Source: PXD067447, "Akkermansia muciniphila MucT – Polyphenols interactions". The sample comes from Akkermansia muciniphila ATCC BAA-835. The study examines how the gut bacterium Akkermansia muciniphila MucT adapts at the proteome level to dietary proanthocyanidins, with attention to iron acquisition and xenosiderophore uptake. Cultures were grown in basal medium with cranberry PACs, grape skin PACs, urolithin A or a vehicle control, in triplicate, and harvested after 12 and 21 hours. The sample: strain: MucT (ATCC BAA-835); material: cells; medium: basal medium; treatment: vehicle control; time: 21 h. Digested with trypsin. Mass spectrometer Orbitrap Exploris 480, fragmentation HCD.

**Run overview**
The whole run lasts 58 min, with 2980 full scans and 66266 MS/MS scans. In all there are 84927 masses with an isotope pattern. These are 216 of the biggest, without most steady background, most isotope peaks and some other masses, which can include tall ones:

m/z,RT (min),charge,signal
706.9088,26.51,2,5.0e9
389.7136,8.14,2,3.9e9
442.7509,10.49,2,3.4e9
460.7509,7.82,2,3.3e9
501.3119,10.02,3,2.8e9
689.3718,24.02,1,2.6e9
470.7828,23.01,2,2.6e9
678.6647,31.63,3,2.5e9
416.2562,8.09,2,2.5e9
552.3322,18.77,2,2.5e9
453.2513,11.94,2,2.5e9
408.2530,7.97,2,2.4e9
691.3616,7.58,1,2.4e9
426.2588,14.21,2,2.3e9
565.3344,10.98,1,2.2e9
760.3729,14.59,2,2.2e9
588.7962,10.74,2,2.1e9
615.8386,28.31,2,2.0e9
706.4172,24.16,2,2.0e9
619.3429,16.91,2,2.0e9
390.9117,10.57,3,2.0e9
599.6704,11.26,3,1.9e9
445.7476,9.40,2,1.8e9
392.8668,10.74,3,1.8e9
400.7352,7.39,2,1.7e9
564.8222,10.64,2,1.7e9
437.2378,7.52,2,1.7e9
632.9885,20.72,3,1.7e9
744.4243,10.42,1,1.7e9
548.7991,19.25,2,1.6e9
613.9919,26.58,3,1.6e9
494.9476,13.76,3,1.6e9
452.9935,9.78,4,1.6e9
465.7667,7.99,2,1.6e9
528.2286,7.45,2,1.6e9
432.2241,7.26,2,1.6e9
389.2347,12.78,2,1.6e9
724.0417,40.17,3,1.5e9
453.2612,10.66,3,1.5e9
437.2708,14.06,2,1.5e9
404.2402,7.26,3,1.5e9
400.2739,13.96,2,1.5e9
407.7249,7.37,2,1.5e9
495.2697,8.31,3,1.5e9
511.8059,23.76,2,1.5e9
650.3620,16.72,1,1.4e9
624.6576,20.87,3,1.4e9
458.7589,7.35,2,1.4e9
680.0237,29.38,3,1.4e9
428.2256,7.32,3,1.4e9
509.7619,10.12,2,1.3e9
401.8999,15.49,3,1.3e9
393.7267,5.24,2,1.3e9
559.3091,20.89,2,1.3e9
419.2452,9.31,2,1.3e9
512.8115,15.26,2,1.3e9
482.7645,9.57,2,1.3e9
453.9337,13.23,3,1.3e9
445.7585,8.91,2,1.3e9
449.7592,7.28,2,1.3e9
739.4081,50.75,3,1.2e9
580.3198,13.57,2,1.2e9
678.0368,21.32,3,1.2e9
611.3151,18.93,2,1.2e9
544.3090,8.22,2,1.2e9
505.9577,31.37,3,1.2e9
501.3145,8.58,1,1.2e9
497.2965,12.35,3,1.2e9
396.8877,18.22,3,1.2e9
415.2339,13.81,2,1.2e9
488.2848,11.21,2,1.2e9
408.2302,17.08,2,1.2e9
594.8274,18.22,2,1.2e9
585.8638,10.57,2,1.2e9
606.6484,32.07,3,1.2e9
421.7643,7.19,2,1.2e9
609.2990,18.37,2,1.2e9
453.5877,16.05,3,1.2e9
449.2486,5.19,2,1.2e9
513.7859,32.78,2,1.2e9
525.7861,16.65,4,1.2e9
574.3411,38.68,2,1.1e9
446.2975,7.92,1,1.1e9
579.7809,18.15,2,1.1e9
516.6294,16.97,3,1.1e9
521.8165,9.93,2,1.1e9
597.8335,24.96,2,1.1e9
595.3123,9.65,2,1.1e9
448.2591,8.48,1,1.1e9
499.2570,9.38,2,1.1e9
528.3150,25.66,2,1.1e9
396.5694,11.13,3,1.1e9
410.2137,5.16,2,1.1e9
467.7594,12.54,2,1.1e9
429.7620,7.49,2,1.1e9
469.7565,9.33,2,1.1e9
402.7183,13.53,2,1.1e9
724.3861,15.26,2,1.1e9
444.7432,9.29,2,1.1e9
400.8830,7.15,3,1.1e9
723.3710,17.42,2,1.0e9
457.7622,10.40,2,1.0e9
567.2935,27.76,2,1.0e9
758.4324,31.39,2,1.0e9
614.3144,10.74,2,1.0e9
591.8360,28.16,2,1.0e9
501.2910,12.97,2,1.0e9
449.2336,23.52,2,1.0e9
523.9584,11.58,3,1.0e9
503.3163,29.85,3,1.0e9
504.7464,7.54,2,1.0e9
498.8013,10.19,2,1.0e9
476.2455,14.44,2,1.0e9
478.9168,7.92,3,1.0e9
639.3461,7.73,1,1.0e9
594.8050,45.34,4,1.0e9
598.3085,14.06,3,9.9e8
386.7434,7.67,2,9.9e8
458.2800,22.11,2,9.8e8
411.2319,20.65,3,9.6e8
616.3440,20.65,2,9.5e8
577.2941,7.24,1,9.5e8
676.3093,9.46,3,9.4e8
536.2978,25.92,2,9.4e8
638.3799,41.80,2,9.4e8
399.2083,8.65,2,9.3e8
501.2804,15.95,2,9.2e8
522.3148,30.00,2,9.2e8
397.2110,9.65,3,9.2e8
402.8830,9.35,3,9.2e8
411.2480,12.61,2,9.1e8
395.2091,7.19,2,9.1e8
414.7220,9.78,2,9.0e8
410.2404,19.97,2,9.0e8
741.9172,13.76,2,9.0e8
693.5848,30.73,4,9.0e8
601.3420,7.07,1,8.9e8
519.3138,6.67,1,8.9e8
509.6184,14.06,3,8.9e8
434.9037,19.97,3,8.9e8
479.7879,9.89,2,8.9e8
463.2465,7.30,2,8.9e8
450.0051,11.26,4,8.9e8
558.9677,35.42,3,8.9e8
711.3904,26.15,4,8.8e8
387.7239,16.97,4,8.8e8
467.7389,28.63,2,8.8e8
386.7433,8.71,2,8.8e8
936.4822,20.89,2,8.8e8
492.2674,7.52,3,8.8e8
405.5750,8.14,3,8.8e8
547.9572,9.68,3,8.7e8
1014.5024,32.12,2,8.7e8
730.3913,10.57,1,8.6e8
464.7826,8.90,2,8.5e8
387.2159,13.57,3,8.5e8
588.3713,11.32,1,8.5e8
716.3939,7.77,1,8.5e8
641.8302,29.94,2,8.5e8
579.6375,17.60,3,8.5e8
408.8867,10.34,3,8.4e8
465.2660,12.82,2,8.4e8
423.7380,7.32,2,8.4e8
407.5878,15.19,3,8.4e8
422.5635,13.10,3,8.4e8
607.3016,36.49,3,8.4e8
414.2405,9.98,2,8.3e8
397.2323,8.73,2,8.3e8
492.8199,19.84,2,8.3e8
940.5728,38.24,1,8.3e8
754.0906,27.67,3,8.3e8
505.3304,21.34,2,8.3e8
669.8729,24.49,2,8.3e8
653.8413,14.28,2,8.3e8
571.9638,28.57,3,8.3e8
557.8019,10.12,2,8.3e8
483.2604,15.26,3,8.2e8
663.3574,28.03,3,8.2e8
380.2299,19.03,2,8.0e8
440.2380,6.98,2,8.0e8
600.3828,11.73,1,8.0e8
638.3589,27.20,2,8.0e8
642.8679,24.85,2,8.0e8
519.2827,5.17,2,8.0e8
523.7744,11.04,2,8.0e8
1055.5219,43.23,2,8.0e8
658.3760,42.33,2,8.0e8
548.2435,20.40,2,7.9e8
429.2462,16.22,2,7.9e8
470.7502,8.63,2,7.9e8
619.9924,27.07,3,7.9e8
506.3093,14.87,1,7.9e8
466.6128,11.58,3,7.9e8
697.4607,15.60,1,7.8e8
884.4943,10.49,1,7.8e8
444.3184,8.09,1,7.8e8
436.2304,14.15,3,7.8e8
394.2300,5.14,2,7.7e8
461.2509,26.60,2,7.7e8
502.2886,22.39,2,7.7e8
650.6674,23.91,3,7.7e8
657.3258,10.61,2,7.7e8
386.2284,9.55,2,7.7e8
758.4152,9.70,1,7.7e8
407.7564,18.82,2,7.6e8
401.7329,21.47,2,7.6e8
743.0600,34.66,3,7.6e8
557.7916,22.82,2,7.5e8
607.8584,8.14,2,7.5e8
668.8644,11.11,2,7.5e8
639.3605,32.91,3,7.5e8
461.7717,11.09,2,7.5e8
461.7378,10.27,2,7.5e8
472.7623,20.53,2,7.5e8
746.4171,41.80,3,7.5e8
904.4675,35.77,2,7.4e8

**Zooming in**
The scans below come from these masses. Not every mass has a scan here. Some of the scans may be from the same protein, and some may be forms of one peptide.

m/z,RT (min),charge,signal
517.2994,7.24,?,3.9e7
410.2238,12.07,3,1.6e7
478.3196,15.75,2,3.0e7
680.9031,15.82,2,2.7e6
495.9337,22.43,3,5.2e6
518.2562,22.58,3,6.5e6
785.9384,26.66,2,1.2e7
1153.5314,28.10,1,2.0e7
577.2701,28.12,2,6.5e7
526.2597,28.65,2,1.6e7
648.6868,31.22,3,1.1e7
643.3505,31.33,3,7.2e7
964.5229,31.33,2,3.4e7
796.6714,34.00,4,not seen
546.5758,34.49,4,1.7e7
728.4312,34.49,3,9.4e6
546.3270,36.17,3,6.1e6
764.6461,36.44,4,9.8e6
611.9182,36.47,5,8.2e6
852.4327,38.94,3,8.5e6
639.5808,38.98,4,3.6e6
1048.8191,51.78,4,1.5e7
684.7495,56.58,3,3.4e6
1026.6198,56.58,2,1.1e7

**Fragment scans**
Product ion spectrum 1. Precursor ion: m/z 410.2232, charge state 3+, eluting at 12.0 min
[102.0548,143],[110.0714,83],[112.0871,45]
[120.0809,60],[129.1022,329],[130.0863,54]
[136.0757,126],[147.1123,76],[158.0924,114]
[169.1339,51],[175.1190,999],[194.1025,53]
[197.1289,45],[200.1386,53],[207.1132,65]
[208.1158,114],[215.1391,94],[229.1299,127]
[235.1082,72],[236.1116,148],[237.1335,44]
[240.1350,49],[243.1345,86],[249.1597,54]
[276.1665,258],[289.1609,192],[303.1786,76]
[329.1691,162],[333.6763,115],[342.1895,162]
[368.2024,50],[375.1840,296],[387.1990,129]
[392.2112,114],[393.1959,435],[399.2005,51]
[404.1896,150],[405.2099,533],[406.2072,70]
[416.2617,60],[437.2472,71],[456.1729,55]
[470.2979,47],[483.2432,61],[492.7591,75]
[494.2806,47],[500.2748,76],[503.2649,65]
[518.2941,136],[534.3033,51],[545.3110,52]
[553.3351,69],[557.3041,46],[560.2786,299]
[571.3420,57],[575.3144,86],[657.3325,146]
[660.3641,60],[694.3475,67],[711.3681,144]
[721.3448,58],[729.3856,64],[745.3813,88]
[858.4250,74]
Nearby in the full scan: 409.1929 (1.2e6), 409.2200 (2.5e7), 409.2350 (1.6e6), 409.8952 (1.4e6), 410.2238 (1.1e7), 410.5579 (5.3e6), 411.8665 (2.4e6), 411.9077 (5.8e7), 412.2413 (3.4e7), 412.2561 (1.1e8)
Leading candidate: unassigned

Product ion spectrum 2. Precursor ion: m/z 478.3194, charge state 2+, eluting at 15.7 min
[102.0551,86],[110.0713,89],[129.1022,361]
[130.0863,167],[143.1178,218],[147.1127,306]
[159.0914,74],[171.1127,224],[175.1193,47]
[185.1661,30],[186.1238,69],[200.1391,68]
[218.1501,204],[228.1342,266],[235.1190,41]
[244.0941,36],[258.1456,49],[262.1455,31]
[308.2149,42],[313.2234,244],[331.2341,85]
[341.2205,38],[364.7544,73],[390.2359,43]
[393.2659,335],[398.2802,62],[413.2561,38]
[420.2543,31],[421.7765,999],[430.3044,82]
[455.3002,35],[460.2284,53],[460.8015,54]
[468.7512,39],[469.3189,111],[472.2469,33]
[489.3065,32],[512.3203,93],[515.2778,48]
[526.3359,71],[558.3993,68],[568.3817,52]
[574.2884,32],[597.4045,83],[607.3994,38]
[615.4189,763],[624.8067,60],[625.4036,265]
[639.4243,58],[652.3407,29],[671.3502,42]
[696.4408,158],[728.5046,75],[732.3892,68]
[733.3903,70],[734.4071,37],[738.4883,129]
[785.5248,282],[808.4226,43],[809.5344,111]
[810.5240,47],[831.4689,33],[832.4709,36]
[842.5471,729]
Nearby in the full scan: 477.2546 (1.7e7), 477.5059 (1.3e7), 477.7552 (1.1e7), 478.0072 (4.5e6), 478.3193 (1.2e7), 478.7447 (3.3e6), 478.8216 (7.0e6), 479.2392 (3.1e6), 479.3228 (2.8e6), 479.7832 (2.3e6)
Leading candidate: LGGIGKVIAK
Confidence in the match: 0.99
Peaks accounted for: {"y1+": 147.1127, "y2+": 218.1501, "y3+": 331.2341, "y4+": 430.3044, "y5+": 558.3993, "y6+": 615.4189, "y6++": 308.2149, "y7+": 728.5046, "y7++": 364.7544, "y8+": 785.5248, "y8++": 393.2659, "y9+": 842.5471, "y9++": 421.7765, "b2+": 171.1127, "b3+": 228.1342, "b4+": 341.2205, "b6+": 526.3359, "b7+": 625.4036, "b8+": 738.4883, "y1-H2O+": 129.1022, "y1-NH3+": 130.0863, "y3-H2O+": 313.2234, "b7-H2O+": 607.3994, "a2+": 143.1178, "a3+": 200.1391, "a7+": 597.4045, "internal GK": 186.1238}

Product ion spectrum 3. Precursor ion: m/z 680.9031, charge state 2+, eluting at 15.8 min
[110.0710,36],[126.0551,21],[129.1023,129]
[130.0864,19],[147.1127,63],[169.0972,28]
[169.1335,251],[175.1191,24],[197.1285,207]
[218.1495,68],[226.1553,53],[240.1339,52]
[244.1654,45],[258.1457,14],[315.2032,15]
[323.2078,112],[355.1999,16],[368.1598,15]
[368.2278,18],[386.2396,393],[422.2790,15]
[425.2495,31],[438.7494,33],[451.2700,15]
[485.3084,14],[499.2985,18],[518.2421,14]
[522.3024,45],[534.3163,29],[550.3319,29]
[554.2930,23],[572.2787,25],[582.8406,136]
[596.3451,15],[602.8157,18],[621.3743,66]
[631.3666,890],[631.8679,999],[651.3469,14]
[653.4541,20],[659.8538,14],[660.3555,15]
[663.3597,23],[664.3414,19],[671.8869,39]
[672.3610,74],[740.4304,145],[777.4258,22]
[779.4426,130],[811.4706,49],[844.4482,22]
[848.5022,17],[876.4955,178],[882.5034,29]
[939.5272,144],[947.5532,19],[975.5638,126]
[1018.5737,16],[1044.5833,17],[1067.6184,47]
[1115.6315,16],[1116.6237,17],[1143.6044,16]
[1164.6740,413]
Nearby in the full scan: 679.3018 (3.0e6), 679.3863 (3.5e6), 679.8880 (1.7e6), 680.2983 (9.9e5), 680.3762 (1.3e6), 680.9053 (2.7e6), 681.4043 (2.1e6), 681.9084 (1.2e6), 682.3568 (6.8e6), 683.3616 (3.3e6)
Leading candidate: no confident match

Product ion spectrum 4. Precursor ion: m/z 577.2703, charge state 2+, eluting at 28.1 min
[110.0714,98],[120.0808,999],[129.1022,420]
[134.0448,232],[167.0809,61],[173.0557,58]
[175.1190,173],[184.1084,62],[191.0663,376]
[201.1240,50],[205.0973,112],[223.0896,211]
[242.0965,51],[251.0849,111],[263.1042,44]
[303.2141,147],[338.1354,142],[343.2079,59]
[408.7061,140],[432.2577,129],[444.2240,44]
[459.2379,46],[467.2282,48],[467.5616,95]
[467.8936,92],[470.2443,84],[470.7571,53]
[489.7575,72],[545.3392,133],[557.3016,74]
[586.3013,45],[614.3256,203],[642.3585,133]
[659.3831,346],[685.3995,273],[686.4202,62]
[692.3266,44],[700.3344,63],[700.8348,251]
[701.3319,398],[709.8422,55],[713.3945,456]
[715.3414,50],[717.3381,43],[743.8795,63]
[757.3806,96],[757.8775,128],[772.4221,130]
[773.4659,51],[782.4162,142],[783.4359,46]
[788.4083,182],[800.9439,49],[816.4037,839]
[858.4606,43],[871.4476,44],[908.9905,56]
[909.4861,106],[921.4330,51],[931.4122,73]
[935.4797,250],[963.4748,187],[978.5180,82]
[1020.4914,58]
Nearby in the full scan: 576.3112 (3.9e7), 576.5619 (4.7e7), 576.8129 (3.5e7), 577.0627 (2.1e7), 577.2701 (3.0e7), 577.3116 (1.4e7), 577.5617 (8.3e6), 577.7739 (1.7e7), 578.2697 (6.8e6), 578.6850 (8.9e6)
Leading candidate: TARDLGVCFGD
Confidence in the match: 0.99
Peaks accounted for: {"y1+": 134.0448, "y2+": 191.0663, "y3+": 338.1354, "b4+": 444.2240, "b5+": 557.3016, "b6+": 614.3256, "b7+": 713.3945, "b8+": 816.4037, "b8++": 408.7061, "b9+": 963.4748, "b10+": 1020.4914, "y2-H2O+": 173.0557, "a7+": 685.3995, "a8+": 788.4083, "a9+": 935.4797, "internal FG": 205.0973, "internal CF-CO": 223.0896, "internal CF": 251.0849, "imm(F)": 120.0808}

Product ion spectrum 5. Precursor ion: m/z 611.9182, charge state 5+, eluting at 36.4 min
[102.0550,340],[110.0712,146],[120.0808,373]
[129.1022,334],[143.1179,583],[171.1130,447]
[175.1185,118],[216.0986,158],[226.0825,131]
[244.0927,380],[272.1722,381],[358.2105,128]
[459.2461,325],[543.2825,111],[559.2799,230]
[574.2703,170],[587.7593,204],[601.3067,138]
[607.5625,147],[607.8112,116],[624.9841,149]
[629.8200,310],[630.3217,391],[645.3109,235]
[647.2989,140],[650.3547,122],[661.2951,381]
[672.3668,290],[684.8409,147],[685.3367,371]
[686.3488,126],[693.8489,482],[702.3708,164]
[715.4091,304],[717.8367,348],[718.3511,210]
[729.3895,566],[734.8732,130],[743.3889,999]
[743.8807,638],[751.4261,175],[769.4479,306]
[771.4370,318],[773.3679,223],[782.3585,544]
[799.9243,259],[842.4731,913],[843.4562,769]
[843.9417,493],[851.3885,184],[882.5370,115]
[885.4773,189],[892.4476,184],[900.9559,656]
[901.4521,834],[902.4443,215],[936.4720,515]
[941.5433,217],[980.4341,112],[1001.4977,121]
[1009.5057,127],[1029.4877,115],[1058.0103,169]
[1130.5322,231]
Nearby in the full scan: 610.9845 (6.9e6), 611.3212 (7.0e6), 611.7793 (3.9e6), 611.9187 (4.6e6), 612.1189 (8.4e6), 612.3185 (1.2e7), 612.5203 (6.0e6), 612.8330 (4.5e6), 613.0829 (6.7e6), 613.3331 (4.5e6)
Leading candidate: VASSRLDIVNEADSLVQKTQQQADHFR
Confidence in the match: 0.99
Peaks accounted for: {"y1+": 175.1185, "y3+": 459.2461, "y4+": 574.2703, "y5+": 645.3109, "y6+": 773.3679, "y8+": 1029.4877, "y9+": 1130.5322, "y10++": 629.8200, "y11++": 693.8489, "y12++": 743.3889, "y13++": 799.9243, "y15++": 900.9559, "y16++": 936.4720, "y18++": 1058.0103, "b2+": 171.1130, "b7+": 729.3895, "b8+": 842.4731, "b9+": 941.5433, "y11-H2O++": 684.8409, "y11-NH3++": 685.3367, "y12-NH3++": 734.8732, "y15-NH3++": 892.4476, "a2+": 143.1179, "internal NE-CO": 216.0986, "internal NE-H2O": 226.0825, "internal NE": 244.0927, "internal QKT": 358.2105, "imm(E)": 102.0550, "imm(H)": 110.0712, "imm(F)": 120.0808, "y10++ M+1": 630.3217, "y15++ M+1": 901.4521}

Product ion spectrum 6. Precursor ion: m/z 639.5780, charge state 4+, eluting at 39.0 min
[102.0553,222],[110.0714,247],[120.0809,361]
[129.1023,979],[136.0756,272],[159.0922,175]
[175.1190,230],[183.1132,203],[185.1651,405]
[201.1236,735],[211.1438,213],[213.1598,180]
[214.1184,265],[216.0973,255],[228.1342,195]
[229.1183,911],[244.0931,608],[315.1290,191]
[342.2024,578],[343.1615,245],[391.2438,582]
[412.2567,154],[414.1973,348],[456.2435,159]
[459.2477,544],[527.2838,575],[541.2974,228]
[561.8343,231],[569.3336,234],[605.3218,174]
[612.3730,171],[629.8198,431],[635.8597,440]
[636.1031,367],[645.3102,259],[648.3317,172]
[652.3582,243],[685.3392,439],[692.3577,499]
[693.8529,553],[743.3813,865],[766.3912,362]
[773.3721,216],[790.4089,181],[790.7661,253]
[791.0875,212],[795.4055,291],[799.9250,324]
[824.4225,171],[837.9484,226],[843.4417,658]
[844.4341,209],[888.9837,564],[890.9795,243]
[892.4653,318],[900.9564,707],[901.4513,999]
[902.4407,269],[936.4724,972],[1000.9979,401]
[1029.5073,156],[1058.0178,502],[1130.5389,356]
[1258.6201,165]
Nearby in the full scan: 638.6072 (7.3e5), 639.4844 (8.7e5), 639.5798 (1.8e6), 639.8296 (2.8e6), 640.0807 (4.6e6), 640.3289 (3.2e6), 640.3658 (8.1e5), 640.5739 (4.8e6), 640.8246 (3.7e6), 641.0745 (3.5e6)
Relative to scan 5, the neutral mass is about 500.27 Da lighter. Shared peaks include that scan's y9+, y10++, y11++, y12++, y13++, y15++, y16++ and y18++. Shifted by that mass: scan 5's b7+ to 229.1183 (b2+ here), b8+ to 342.2024 (b3+ here).
Leading candidate: LDIVNEADSLVQKTQQQADHFR
Confidence in the match: 0.99
Peaks accounted for: {"y1+": 175.1190, "y3+": 459.2477, "y5+": 645.3102, "y6+": 773.3721, "y9+": 1130.5389, "y10+": 1258.6201, "y10++": 629.8198, "y11++": 693.8529, "y12++": 743.3813, "y13++": 799.9250, "y14++": 843.4417, "y15++": 900.9564, "y16++": 936.4724, "y17++": 1000.9979, "y18++": 1058.0178, "b2+": 229.1183, "b3+": 342.2024, "y11-NH3++": 685.3392, "a2+": 201.1236, "internal IV-CO": 185.1651, "internal IV": 213.1598, "internal VN": 214.1184, "internal NE-CO": 216.0973, "internal VQ": 228.1342, "internal NE": 244.0931, "internal NEA": 315.1290, "internal VNE": 343.1615, "internal VNEA": 414.1973, "internal IVNE": 456.2435, "imm(E)": 102.0553, "imm(H)": 110.0714, "imm(F)": 120.0809, "y15++ M+1": 901.4513}

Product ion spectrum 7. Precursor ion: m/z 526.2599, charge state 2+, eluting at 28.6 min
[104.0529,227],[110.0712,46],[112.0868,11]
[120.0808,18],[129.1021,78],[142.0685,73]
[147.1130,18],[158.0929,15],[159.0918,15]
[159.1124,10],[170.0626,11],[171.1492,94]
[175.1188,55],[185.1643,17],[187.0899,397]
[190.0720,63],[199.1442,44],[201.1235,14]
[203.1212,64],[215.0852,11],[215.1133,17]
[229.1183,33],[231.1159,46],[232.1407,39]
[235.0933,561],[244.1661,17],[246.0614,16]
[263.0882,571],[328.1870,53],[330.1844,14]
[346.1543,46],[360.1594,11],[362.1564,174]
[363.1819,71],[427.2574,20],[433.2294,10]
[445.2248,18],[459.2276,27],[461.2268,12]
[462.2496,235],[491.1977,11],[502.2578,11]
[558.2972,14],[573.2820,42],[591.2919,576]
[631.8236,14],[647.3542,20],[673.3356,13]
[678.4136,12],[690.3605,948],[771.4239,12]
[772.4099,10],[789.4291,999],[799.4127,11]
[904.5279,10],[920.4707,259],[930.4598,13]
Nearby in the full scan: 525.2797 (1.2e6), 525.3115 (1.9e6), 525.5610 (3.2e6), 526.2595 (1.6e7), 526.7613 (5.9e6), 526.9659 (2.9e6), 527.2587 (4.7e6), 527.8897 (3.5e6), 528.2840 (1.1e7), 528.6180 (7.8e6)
Leading candidate: MMVVEVMGR
Confidence in the match: 0.99
Peaks accounted for: {"y1+": 175.1188, "y2+": 232.1407, "y3+": 363.1819, "y4+": 462.2496, "y5+": 591.2919, "y6+": 690.3605, "y7+": 789.4291, "y8+": 920.4707, "b2+": 263.0882, "b3+": 362.1564, "b4+": 461.2268, "y1-NH3+": 158.0929, "y2-NH3+": 215.1133, "y3-NH3+": 346.1543, "y4-NH3+": 445.2248, "y5-H2O+": 573.2820, "y6-NH3+": 673.3356, "y7-H2O+": 771.4239, "y7-NH3+": 772.4099, "a2+": 235.0933, "a4+": 433.2294, "internal VV-CO": 171.1492, "internal VV": 199.1442, "internal VE-CO": 201.1235, "internal MV-CO": 203.1212, "internal VE": 229.1183, "internal MV": 231.1159, "internal VVE": 328.1870, "internal MVV": 330.1844, "internal EVM": 360.1594, "internal VVEV": 427.2574, "internal MVVE": 459.2276, "imm(M)": 104.0529, "imm(R-NH3)": 112.0868}

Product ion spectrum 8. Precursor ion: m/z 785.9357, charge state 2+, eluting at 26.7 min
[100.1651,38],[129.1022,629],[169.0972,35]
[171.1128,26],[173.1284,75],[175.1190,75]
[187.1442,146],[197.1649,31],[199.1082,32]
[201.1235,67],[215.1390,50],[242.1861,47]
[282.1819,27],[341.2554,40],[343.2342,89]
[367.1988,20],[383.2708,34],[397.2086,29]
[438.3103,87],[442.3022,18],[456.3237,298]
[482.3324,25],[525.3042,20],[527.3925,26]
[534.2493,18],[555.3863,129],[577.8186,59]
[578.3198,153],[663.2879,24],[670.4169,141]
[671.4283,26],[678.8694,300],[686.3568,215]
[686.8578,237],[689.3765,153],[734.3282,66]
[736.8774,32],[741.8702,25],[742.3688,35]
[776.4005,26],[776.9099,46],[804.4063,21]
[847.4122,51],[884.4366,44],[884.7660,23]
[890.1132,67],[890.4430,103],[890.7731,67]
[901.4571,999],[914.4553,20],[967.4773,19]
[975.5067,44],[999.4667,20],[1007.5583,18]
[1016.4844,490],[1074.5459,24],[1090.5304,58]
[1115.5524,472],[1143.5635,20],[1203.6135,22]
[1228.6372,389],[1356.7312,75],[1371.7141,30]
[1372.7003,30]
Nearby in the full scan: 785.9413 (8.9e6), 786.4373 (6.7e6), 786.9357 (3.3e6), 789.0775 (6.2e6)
Leading candidate: TLKLVDPDC(pam)QLVR
Confidence in the match: 0.70
Peaks accounted for: {"y1+": 175.1190, "y5+": 689.3765, "y6+": 804.4063, "y7+": 901.4571, "y8+": 1016.4844, "y9+": 1115.5524, "y10+": 1228.6372, "y11+": 1356.7312, "y11++": 678.8694, "b2+": 215.1390, "b3+": 343.2342, "b5+": 555.3863, "b6+": 670.4169, "y7-NH3+": 884.4366, "y8-NH3+": 999.4667, "b4-H2O+": 438.3103, "a2+": 187.1442, "a5+": 527.3925, "internal LK": 242.1861, "internal KLV": 341.2554}

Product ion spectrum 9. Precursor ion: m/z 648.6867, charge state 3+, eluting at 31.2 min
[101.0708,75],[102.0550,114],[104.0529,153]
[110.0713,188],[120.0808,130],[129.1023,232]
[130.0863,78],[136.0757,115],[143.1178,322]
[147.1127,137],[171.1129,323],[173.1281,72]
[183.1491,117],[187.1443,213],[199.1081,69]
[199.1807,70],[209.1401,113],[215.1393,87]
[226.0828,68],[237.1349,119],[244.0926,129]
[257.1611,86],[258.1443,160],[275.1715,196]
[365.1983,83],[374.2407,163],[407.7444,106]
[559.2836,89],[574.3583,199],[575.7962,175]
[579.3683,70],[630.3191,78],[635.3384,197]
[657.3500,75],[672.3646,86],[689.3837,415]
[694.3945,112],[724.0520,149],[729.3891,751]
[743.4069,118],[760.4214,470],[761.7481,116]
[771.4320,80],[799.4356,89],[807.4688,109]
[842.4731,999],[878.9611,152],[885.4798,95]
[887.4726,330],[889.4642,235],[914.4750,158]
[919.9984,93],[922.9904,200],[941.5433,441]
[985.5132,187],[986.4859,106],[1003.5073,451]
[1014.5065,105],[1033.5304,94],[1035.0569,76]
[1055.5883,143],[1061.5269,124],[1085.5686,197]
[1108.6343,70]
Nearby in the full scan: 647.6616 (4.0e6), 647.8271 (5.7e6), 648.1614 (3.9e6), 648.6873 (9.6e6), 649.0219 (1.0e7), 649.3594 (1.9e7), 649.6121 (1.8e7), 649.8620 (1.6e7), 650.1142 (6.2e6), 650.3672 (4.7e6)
Relative to scan 5, this peptide measures about 1111.52 Da lighter. Shared peaks include that scan's b2+, b7+, b8+ and b9+.
Leading candidate: VASSRLDIVNEADSLVQK
Confidence in the match: 0.99
Peaks accounted for: {"y1+": 147.1127, "y2+": 275.1715, "y3+": 374.2407, "y5+": 574.3583, "y6+": 689.3837, "y7+": 760.4214, "y8+": 889.4642, "y9+": 1003.5073, "y16++": 887.4726, "y17++": 922.9904, "b2+": 171.1129, "b3+": 258.1443, "b7+": 729.3891, "b7++": 365.1983, "b8+": 842.4731, "b9+": 941.5433, "b10+": 1055.5883, "y1-H2O+": 129.1023, "y1-NH3+": 130.0863, "y2-H2O+": 257.1611, "y9-NH3+": 986.4859, "y16-NH3++": 878.9611, "y17-NH3++": 914.4750, "a2+": 143.1178, "internal NE-H2O": 226.0828, "internal NE": 244.0926, "imm(Q)": 101.0708, "imm(E)": 102.0550}

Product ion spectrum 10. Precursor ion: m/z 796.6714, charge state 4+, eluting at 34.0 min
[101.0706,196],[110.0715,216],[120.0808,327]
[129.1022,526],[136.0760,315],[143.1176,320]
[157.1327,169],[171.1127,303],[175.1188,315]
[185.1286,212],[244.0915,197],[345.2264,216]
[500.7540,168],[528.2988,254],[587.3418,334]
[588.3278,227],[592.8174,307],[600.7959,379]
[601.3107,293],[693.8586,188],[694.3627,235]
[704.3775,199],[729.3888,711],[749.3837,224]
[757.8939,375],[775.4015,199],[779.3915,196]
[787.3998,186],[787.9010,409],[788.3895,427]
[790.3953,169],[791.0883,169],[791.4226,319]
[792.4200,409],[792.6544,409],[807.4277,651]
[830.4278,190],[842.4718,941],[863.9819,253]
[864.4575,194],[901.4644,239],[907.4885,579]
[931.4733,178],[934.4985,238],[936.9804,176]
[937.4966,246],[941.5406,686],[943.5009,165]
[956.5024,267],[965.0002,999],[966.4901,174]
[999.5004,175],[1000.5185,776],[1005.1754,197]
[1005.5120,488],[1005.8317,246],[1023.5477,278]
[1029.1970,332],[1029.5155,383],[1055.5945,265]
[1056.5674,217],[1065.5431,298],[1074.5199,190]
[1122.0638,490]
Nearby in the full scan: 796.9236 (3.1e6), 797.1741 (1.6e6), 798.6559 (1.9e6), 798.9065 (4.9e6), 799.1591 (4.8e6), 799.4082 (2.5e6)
Relative to scan 5, the neutral mass is about 128.10 Da heavier. Shared peaks include that scan's b2+, b7+, b8+ and b9+. Moved by the same mass, divided by the ion's charge: that scan's y3+ to 587.3418 (y4+ here), y6+ to 901.4644 (y7+ here), y10++ to 693.8586 (y11++ here), y11++ to 757.8939 (y12++ here), y12++ to 807.4277 (y13++ here).
Leading candidate: VASSRLDIVNEADSLVQKTQQQADHFRK
Confidence in the match: 0.99
Peaks accounted for: {"y4+": 587.3418, "y7+": 901.4644, "y8+": 1029.5155, "y11++": 693.8586, "y12++": 757.8939, "y13++": 807.4277, "y15++": 907.4885, "y16++": 965.0002, "y17++": 1000.5185, "y19++": 1122.0638, "b2+": 171.1127, "b7+": 729.3888, "b8+": 842.4718, "b9+": 941.5406, "b10++": 528.2988, "b11++": 592.8174, "y1-H2O+": 129.1022, "y12-NH3++": 749.3837, "a2+": 143.1176, "internal NE": 244.0915, "imm(Q)": 101.0706, "imm(H)": 110.0715, "imm(F)": 120.0808, "y11++ M+1": 694.3627}

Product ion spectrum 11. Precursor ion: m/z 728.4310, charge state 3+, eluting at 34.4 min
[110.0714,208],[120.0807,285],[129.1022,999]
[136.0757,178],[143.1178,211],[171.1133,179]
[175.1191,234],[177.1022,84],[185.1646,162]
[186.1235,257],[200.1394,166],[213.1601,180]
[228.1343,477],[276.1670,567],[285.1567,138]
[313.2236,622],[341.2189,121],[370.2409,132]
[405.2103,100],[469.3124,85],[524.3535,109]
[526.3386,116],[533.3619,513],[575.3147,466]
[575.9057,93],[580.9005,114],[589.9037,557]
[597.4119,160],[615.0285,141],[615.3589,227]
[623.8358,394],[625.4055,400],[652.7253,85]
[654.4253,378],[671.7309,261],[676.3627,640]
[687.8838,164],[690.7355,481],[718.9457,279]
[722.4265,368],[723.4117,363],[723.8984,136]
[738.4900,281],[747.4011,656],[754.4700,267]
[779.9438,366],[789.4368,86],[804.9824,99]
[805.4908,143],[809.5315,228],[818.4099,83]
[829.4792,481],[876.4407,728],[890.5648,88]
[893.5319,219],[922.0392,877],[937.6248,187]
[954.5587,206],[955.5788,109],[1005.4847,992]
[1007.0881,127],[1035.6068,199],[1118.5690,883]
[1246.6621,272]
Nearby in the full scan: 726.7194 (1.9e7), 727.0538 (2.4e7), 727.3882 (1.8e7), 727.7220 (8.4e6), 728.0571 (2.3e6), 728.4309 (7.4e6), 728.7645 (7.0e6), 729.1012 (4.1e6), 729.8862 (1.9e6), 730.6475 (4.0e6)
Against scan 2, this peptide measures about 1227.65 Da heavier. The peaks in common include that scan's b2+, b3+, b4+, b6+, b7+ and b8+. Moved by the same mass, divided by the ion's charge: that scan's y6++ to 922.0392 (y17++ here), y8++ to 1007.0881 (y19++ here), y9++ to 1035.6068 (y20++ here).
Leading candidate: LGGIGKVIAKKLEEATGIETR
Confidence in the match: 0.99
Peaks accounted for: {"y1+": 175.1191, "y2+": 276.1670, "y3+": 405.2103, "y5+": 575.3147, "y6+": 676.3627, "y7+": 747.4011, "y8+": 876.4407, "y9+": 1005.4847, "y10+": 1118.5690, "y11+": 1246.6621, "y11++": 623.8358, "y12++": 687.8838, "y14++": 779.9438, "y15++": 829.4792, "y16++": 893.5319, "y17++": 922.0392, "y18+++": 652.7253, "y19++": 1007.0881, "y19+++": 671.7309, "y20++": 1035.6068, "y20+++": 690.7355, "b2+": 171.1133, "b3+": 228.1343, "b4+": 341.2189, "b6+": 526.3386, "b7+": 625.4055, "b8+": 738.4900, "b9+": 809.5315, "b10+": 937.6248, "b10++": 469.3124, "b11++": 533.3619, "b12++": 589.9037, "b13++": 654.4253, "b14++": 718.9457, "b15++": 754.4700, "b16++": 804.9824, "b19++": 954.5587, "b11-H2O++": 524.3535, "b12-H2O++": 580.9005, "a2+": 143.1178, "a3+": 200.1394, "a4+": 313.2236, "a7+": 597.4119, "prec-H2O+++": 722.4265, "internal VI-CO": 185.1646, "internal GK": 186.1235, "internal VI": 213.1601, "internal GGIG": 285.1567, "b16++ M+1": 805.4908}

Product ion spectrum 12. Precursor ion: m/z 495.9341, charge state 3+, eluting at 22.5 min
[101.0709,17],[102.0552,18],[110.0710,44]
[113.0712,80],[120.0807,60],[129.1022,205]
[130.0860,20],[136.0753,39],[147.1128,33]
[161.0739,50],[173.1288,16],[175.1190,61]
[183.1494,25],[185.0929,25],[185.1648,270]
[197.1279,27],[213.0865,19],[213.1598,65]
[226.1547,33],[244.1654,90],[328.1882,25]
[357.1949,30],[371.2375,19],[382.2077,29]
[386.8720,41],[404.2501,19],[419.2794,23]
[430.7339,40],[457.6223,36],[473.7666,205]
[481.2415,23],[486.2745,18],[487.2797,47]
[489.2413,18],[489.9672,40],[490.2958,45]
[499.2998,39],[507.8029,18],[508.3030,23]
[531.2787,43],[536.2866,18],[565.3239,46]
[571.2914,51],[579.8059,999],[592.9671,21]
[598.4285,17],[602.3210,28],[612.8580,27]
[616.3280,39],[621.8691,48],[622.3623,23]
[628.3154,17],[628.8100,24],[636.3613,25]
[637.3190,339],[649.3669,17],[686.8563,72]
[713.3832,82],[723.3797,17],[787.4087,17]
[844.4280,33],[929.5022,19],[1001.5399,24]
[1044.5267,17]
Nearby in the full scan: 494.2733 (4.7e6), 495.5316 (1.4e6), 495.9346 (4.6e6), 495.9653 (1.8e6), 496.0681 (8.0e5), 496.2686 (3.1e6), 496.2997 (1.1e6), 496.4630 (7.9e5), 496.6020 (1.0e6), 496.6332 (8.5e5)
Leading candidate: LVDPDCQLVRTAR
Confidence in the match: 0.99
Peaks accounted for: {"y1+": 175.1190, "y8++": 473.7666, "y9++": 531.2787, "y10++": 579.8059, "y10+++": 386.8720, "y11++": 637.3190, "y12++": 686.8563, "b2+": 213.1598, "b3+": 328.1882, "y4-NH3+": 486.2745, "y8-NH3+": 929.5022, "y9-NH3+": 1044.5267, "y10-NH3++": 571.2914, "y11-H2O++": 628.3154, "y11-NH3++": 628.8100, "a2+": 185.1648, "internal DP-CO": 185.0929, "internal DP": 213.0865, "imm(Q)": 101.0709}

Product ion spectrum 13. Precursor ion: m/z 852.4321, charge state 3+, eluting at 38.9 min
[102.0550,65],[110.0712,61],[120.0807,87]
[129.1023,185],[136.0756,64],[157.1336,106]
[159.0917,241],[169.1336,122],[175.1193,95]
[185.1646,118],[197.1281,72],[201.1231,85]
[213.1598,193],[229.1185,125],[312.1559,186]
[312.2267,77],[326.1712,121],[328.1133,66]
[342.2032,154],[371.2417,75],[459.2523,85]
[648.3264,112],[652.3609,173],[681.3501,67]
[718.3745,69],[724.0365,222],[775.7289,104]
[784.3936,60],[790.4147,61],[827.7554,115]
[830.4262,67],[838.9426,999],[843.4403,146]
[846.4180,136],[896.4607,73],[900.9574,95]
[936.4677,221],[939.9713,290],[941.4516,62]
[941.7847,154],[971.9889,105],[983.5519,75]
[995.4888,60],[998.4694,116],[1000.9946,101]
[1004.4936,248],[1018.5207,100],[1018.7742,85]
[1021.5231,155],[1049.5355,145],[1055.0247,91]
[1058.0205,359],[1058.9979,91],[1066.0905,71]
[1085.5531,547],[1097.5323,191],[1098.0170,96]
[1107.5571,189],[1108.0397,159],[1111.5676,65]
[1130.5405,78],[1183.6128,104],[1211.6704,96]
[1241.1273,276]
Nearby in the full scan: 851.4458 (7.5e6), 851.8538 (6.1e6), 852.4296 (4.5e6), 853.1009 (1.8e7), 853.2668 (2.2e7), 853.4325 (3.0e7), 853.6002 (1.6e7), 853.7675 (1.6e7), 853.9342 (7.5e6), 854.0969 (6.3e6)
Same neutral mass as scan 6, in a different charge state and at about the same time. Recurring here: scan 6's y1+, y3+, y9+, y14++, y15++, y16++, y17++ and y18++.
Leading candidate: LDIVNEADSLVQKTQQQADHFR
Confidence in the match: 0.90
Peaks accounted for: {"y1+": 175.1193, "y3+": 459.2523, "y9+": 1130.5405, "y14++": 843.4403, "y15++": 900.9574, "y16++": 936.4677, "y17++": 1000.9946, "y18++": 1058.0205, "y19++": 1107.5571, "b2+": 229.1185, "b3+": 342.2032, "a2+": 201.1231, "prec-H2O+++": 846.4180, "imm(E)": 102.0550, "imm(H)": 110.0712, "imm(F)": 120.0807}

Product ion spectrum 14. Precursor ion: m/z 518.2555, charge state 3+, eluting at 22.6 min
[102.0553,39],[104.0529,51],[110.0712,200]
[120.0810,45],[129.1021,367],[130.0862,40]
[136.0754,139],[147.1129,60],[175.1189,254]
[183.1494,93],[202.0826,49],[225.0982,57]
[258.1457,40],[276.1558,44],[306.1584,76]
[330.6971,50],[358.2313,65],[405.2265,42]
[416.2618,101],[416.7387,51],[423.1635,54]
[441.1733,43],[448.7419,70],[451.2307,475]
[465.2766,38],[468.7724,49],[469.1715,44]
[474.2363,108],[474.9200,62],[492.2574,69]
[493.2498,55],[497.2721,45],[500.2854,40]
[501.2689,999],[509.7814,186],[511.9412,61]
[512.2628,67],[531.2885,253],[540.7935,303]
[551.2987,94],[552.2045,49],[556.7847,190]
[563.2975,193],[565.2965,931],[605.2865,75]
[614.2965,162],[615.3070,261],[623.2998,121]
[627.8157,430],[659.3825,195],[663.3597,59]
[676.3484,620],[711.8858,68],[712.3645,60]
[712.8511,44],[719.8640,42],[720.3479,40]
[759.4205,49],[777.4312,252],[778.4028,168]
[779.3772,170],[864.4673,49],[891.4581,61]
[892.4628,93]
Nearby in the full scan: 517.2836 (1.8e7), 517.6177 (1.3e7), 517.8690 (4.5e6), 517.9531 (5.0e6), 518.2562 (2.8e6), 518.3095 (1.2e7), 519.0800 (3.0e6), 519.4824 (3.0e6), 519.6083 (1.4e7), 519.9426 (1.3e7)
Leading candidate: GGSPC(pam)SYDRILGTR
Confidence in the match: 0.90
Peaks accounted for: {"y1+": 175.1189, "y6++": 358.2313, "y8++": 497.2721, "y9++": 540.7935, "y10++": 627.8157, "y11++": 676.3484, "y11+++": 451.2307, "y12++": 719.8640, "b3+": 202.0826, "imm(Y)": 136.0754}

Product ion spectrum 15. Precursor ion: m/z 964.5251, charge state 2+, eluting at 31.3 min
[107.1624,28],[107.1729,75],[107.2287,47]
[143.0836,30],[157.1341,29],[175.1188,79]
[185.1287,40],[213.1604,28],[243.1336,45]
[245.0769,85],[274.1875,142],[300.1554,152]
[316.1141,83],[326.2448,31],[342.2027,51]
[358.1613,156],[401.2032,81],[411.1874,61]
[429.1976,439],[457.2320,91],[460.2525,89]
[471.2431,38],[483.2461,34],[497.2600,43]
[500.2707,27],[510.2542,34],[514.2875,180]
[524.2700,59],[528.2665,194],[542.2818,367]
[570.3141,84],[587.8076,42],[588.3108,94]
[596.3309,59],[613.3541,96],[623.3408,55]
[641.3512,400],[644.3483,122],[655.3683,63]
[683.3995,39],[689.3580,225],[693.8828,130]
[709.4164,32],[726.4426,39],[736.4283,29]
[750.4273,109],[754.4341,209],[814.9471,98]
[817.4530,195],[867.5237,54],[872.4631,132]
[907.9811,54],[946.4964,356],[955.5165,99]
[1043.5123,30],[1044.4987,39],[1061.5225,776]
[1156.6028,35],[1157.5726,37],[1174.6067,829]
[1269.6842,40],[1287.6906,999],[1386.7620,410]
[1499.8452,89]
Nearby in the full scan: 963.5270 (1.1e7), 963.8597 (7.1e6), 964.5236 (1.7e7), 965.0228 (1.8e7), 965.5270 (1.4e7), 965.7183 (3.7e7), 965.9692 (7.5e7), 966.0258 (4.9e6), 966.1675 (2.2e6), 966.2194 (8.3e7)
Leading candidate: LADELVLLDEKTQGEVR
Confidence in the match: 0.99
Peaks accounted for: {"y1+": 175.1188, "y2+": 274.1875, "y4+": 460.2525, "y5+": 588.3108, "y6+": 689.3580, "y7+": 817.4530, "y8+": 946.4964, "y9+": 1061.5225, "y10+": 1174.6067, "y10++": 587.8076, "y11+": 1287.6906, "y11++": 644.3483, "y12+": 1386.7620, "y12++": 693.8828, "y13+": 1499.8452, "y13++": 750.4273, "y14++": 814.9471, "y15++": 872.4631, "y16++": 907.9811, "b2+": 185.1287, "b3+": 300.1554, "b4+": 429.1976, "b5+": 542.2818, "b6+": 641.3512, "b7+": 754.4341, "b8+": 867.5237, "y9-H2O+": 1043.5123, "y9-NH3+": 1044.4987, "y10-H2O+": 1156.6028, "y10-NH3+": 1157.5726, "y11-H2O+": 1269.6842, "b4-H2O+": 411.1874, "b5-H2O+": 524.2700, "b6-H2O+": 623.3408, "b7-H2O+": 736.4283, "a2+": 157.1341, "a4+": 401.2032, "a5+": 514.2875, "a6+": 613.3541, "a7+": 726.4426, "prec-H2O++": 955.5165, "internal LV": 213.1604, "internal EL": 243.1336, "internal DE": 245.0769, "internal ADE": 316.1141, "internal LVL": 326.2448, "internal ELV": 342.2027, "internal DEL": 358.1613, "internal DELV": 457.2320, "internal LLDE": 471.2431}

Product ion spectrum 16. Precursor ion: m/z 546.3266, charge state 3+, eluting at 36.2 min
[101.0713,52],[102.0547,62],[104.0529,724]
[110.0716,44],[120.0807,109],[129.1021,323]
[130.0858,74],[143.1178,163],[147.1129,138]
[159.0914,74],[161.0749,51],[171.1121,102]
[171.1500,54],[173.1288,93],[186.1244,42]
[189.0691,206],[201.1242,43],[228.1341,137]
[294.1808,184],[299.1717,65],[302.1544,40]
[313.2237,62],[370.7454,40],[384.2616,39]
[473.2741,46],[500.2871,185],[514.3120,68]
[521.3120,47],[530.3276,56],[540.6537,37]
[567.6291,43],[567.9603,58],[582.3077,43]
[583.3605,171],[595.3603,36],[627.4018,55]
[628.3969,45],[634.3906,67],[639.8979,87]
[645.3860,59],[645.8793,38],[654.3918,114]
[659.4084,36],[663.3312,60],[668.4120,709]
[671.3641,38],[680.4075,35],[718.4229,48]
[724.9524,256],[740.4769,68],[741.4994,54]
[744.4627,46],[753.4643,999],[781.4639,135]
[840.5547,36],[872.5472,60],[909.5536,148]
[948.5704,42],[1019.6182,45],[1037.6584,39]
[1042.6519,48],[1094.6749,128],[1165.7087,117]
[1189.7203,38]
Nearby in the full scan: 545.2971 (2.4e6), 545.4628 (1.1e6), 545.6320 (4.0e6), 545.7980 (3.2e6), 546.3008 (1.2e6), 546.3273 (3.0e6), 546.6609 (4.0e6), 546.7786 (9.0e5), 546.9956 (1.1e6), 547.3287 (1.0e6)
Leading candidate: MGIGLAGKKFLNLFK
Confidence in the match: 0.99
Peaks accounted for: {"y1+": 147.1129, "y2+": 294.1808, "y4+": 521.3120, "y5+": 634.3906, "y6+": 781.4639, "y7+": 909.5536, "y8+": 1037.6584, "y9+": 1094.6749, "y10+": 1165.7087, "y10++": 583.3605, "y11++": 639.8979, "y12++": 668.4120, "y13++": 724.9524, "y14++": 753.4643, "b2+": 189.0691, "b3+": 302.1544, "y1-H2O+": 129.1021, "y1-NH3+": 130.0858, "b7-H2O+": 582.3077, "a2+": 161.0749, "prec-NH3+++": 540.6537, "internal GI-CO": 143.1178, "internal GI": 171.1121, "internal GK": 186.1244, "internal LN": 228.1341, "internal GLAG": 299.1717, "imm(M)": 104.0529, "imm(F)": 120.0807}

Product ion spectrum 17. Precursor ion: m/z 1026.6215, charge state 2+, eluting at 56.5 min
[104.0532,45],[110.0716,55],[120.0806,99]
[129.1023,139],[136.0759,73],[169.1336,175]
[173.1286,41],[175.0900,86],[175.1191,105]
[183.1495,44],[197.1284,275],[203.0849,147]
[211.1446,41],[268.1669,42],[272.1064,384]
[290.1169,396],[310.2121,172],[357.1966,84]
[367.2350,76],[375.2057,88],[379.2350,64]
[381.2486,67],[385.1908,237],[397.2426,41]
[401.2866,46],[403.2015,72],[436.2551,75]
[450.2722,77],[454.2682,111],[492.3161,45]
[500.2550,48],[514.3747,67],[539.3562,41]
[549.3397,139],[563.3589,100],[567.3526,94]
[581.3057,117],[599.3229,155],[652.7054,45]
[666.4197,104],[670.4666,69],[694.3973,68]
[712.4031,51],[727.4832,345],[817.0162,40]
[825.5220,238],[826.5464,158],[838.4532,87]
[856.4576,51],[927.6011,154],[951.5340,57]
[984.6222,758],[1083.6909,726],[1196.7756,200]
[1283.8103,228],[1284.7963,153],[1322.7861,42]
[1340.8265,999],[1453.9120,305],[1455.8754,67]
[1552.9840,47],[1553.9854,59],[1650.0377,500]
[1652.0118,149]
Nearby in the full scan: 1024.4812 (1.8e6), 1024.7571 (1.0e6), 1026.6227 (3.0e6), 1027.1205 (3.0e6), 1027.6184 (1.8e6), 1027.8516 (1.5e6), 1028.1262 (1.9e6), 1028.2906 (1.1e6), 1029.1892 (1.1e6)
Leading candidate: AMSLPVIGSIVGTVGGVLLIR
Confidence in the match: 0.99
Peaks accounted for: {"y1+": 175.1191, "y3+": 401.2866, "y4+": 514.3747, "y6+": 670.4666, "y7+": 727.4832, "y8+": 826.5464, "y9+": 927.6011, "y10+": 984.6222, "y11+": 1083.6909, "y12+": 1196.7756, "y13+": 1283.8103, "y14+": 1340.8265, "y15+": 1453.9120, "y16+": 1552.9840, "y17+": 1650.0377, "y17++": 825.5220, "b2+": 203.0849, "b3+": 290.1169, "b4+": 403.2015, "b5+": 500.2550, "b6+": 599.3229, "b7+": 712.4031, "b9+": 856.4576, "b3-H2O+": 272.1064, "b4-H2O+": 385.1908, "b7-H2O+": 694.3973, "b9-H2O+": 838.4532, "b10-H2O+": 951.5340, "a2+": 175.0900, "a4+": 375.2057, "internal PV-CO": 169.1336, "internal LP-CO": 183.1495, "internal PV": 197.1284, "internal LP": 211.1446, "internal LPV": 310.2121, "internal PVIG": 367.2350, "internal SLPV": 397.2426, "internal PVIGS": 454.2682, "internal PVIGSI": 567.3526, "imm(M)": 104.0532, "y16+ M+1": 1553.9854}

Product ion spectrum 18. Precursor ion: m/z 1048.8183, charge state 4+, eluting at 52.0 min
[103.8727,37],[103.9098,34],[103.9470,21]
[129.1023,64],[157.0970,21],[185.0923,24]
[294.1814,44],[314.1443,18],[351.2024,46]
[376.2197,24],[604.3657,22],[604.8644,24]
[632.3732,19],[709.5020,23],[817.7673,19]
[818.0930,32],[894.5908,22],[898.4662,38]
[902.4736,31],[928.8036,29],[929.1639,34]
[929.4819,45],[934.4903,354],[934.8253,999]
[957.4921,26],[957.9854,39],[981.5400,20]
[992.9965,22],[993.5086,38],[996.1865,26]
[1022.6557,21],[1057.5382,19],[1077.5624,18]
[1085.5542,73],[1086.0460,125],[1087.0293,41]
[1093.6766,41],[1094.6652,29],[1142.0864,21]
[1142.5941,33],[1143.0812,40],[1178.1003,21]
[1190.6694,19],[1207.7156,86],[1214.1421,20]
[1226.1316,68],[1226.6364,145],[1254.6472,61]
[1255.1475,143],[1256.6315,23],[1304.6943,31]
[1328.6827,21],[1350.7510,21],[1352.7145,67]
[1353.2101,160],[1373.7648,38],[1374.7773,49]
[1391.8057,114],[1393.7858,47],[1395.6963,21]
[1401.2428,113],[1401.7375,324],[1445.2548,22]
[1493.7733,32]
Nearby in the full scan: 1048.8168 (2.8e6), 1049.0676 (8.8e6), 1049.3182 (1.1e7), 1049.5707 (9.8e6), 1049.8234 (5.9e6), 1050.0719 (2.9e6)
Leading candidate: unassigned

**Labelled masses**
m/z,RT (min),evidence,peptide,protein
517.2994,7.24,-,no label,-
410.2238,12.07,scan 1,no label,-
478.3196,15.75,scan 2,LGGIGKVIAK,pfkA
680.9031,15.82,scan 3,no label,-
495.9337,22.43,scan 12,LVDPDCQLVRTAR,pfkA
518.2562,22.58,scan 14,GGSPC(pam)SYDRILGTR,pfkA
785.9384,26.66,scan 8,TLKLVDPDC(pam)QLVR (uncertain),"pfkA, if the peptide is right"
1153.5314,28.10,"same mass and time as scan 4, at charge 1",TARDLGVCFGD,pfkA
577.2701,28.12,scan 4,TARDLGVCFGD,pfkA
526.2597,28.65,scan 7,MMVVEVMGR,pfkA
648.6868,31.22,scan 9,VASSRLDIVNEADSLVQK,Uncharacterized protein (B2ULW4)
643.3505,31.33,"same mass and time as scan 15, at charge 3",LADELVLLDEKTQGEVR,pfkA
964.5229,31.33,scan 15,LADELVLLDEKTQGEVR,pfkA
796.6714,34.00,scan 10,VASSRLDIVNEADSLVQKTQQQADHFRK,Uncharacterized protein (B2ULW4)
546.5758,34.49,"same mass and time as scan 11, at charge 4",LGGIGKVIAKKLEEATGIETR,pfkA
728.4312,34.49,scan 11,LGGIGKVIAKKLEEATGIETR,pfkA
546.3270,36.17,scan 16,MGIGLAGKKFLNLFK,Uncharacterized protein (B2ULW4)
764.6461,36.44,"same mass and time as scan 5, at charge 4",VASSRLDIVNEADSLVQKTQQQADHFR,Uncharacterized protein (B2ULW4)
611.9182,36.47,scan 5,VASSRLDIVNEADSLVQKTQQQADHFR,Uncharacterized protein (B2ULW4)
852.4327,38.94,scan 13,LDIVNEADSLVQKTQQQADHFR,Uncharacterized protein (B2ULW4)
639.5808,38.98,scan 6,LDIVNEADSLVQKTQQQADHFR,Uncharacterized protein (B2ULW4)
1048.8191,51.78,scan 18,no label,-
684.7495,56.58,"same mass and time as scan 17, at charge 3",AMSLPVIGSIVGTVGGVLLIR,Uncharacterized protein (B2ULW4)
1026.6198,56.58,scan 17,AMSLPVIGSIVGTVGGVLLIR,Uncharacterized protein (B2ULW4)

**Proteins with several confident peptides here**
- Scans 2, 4, 7, 11, 12, 14 and 15: 7 peptides of ATP-dependent 6-phosphofructokinase (pfkA, B2UL30). These scans cover residues 177-185, 240-277, 287-300 and 339-359 of its 359 residues. Scan 8 may belong here too.
- Scans 5, 6, 9, 10, 13, 16 and 17: 6 peptides of Uncharacterized protein (Amuc_0164, B2ULW4). These scans cover residues 3-30, 35-55 and 100-114 of its 114 residues.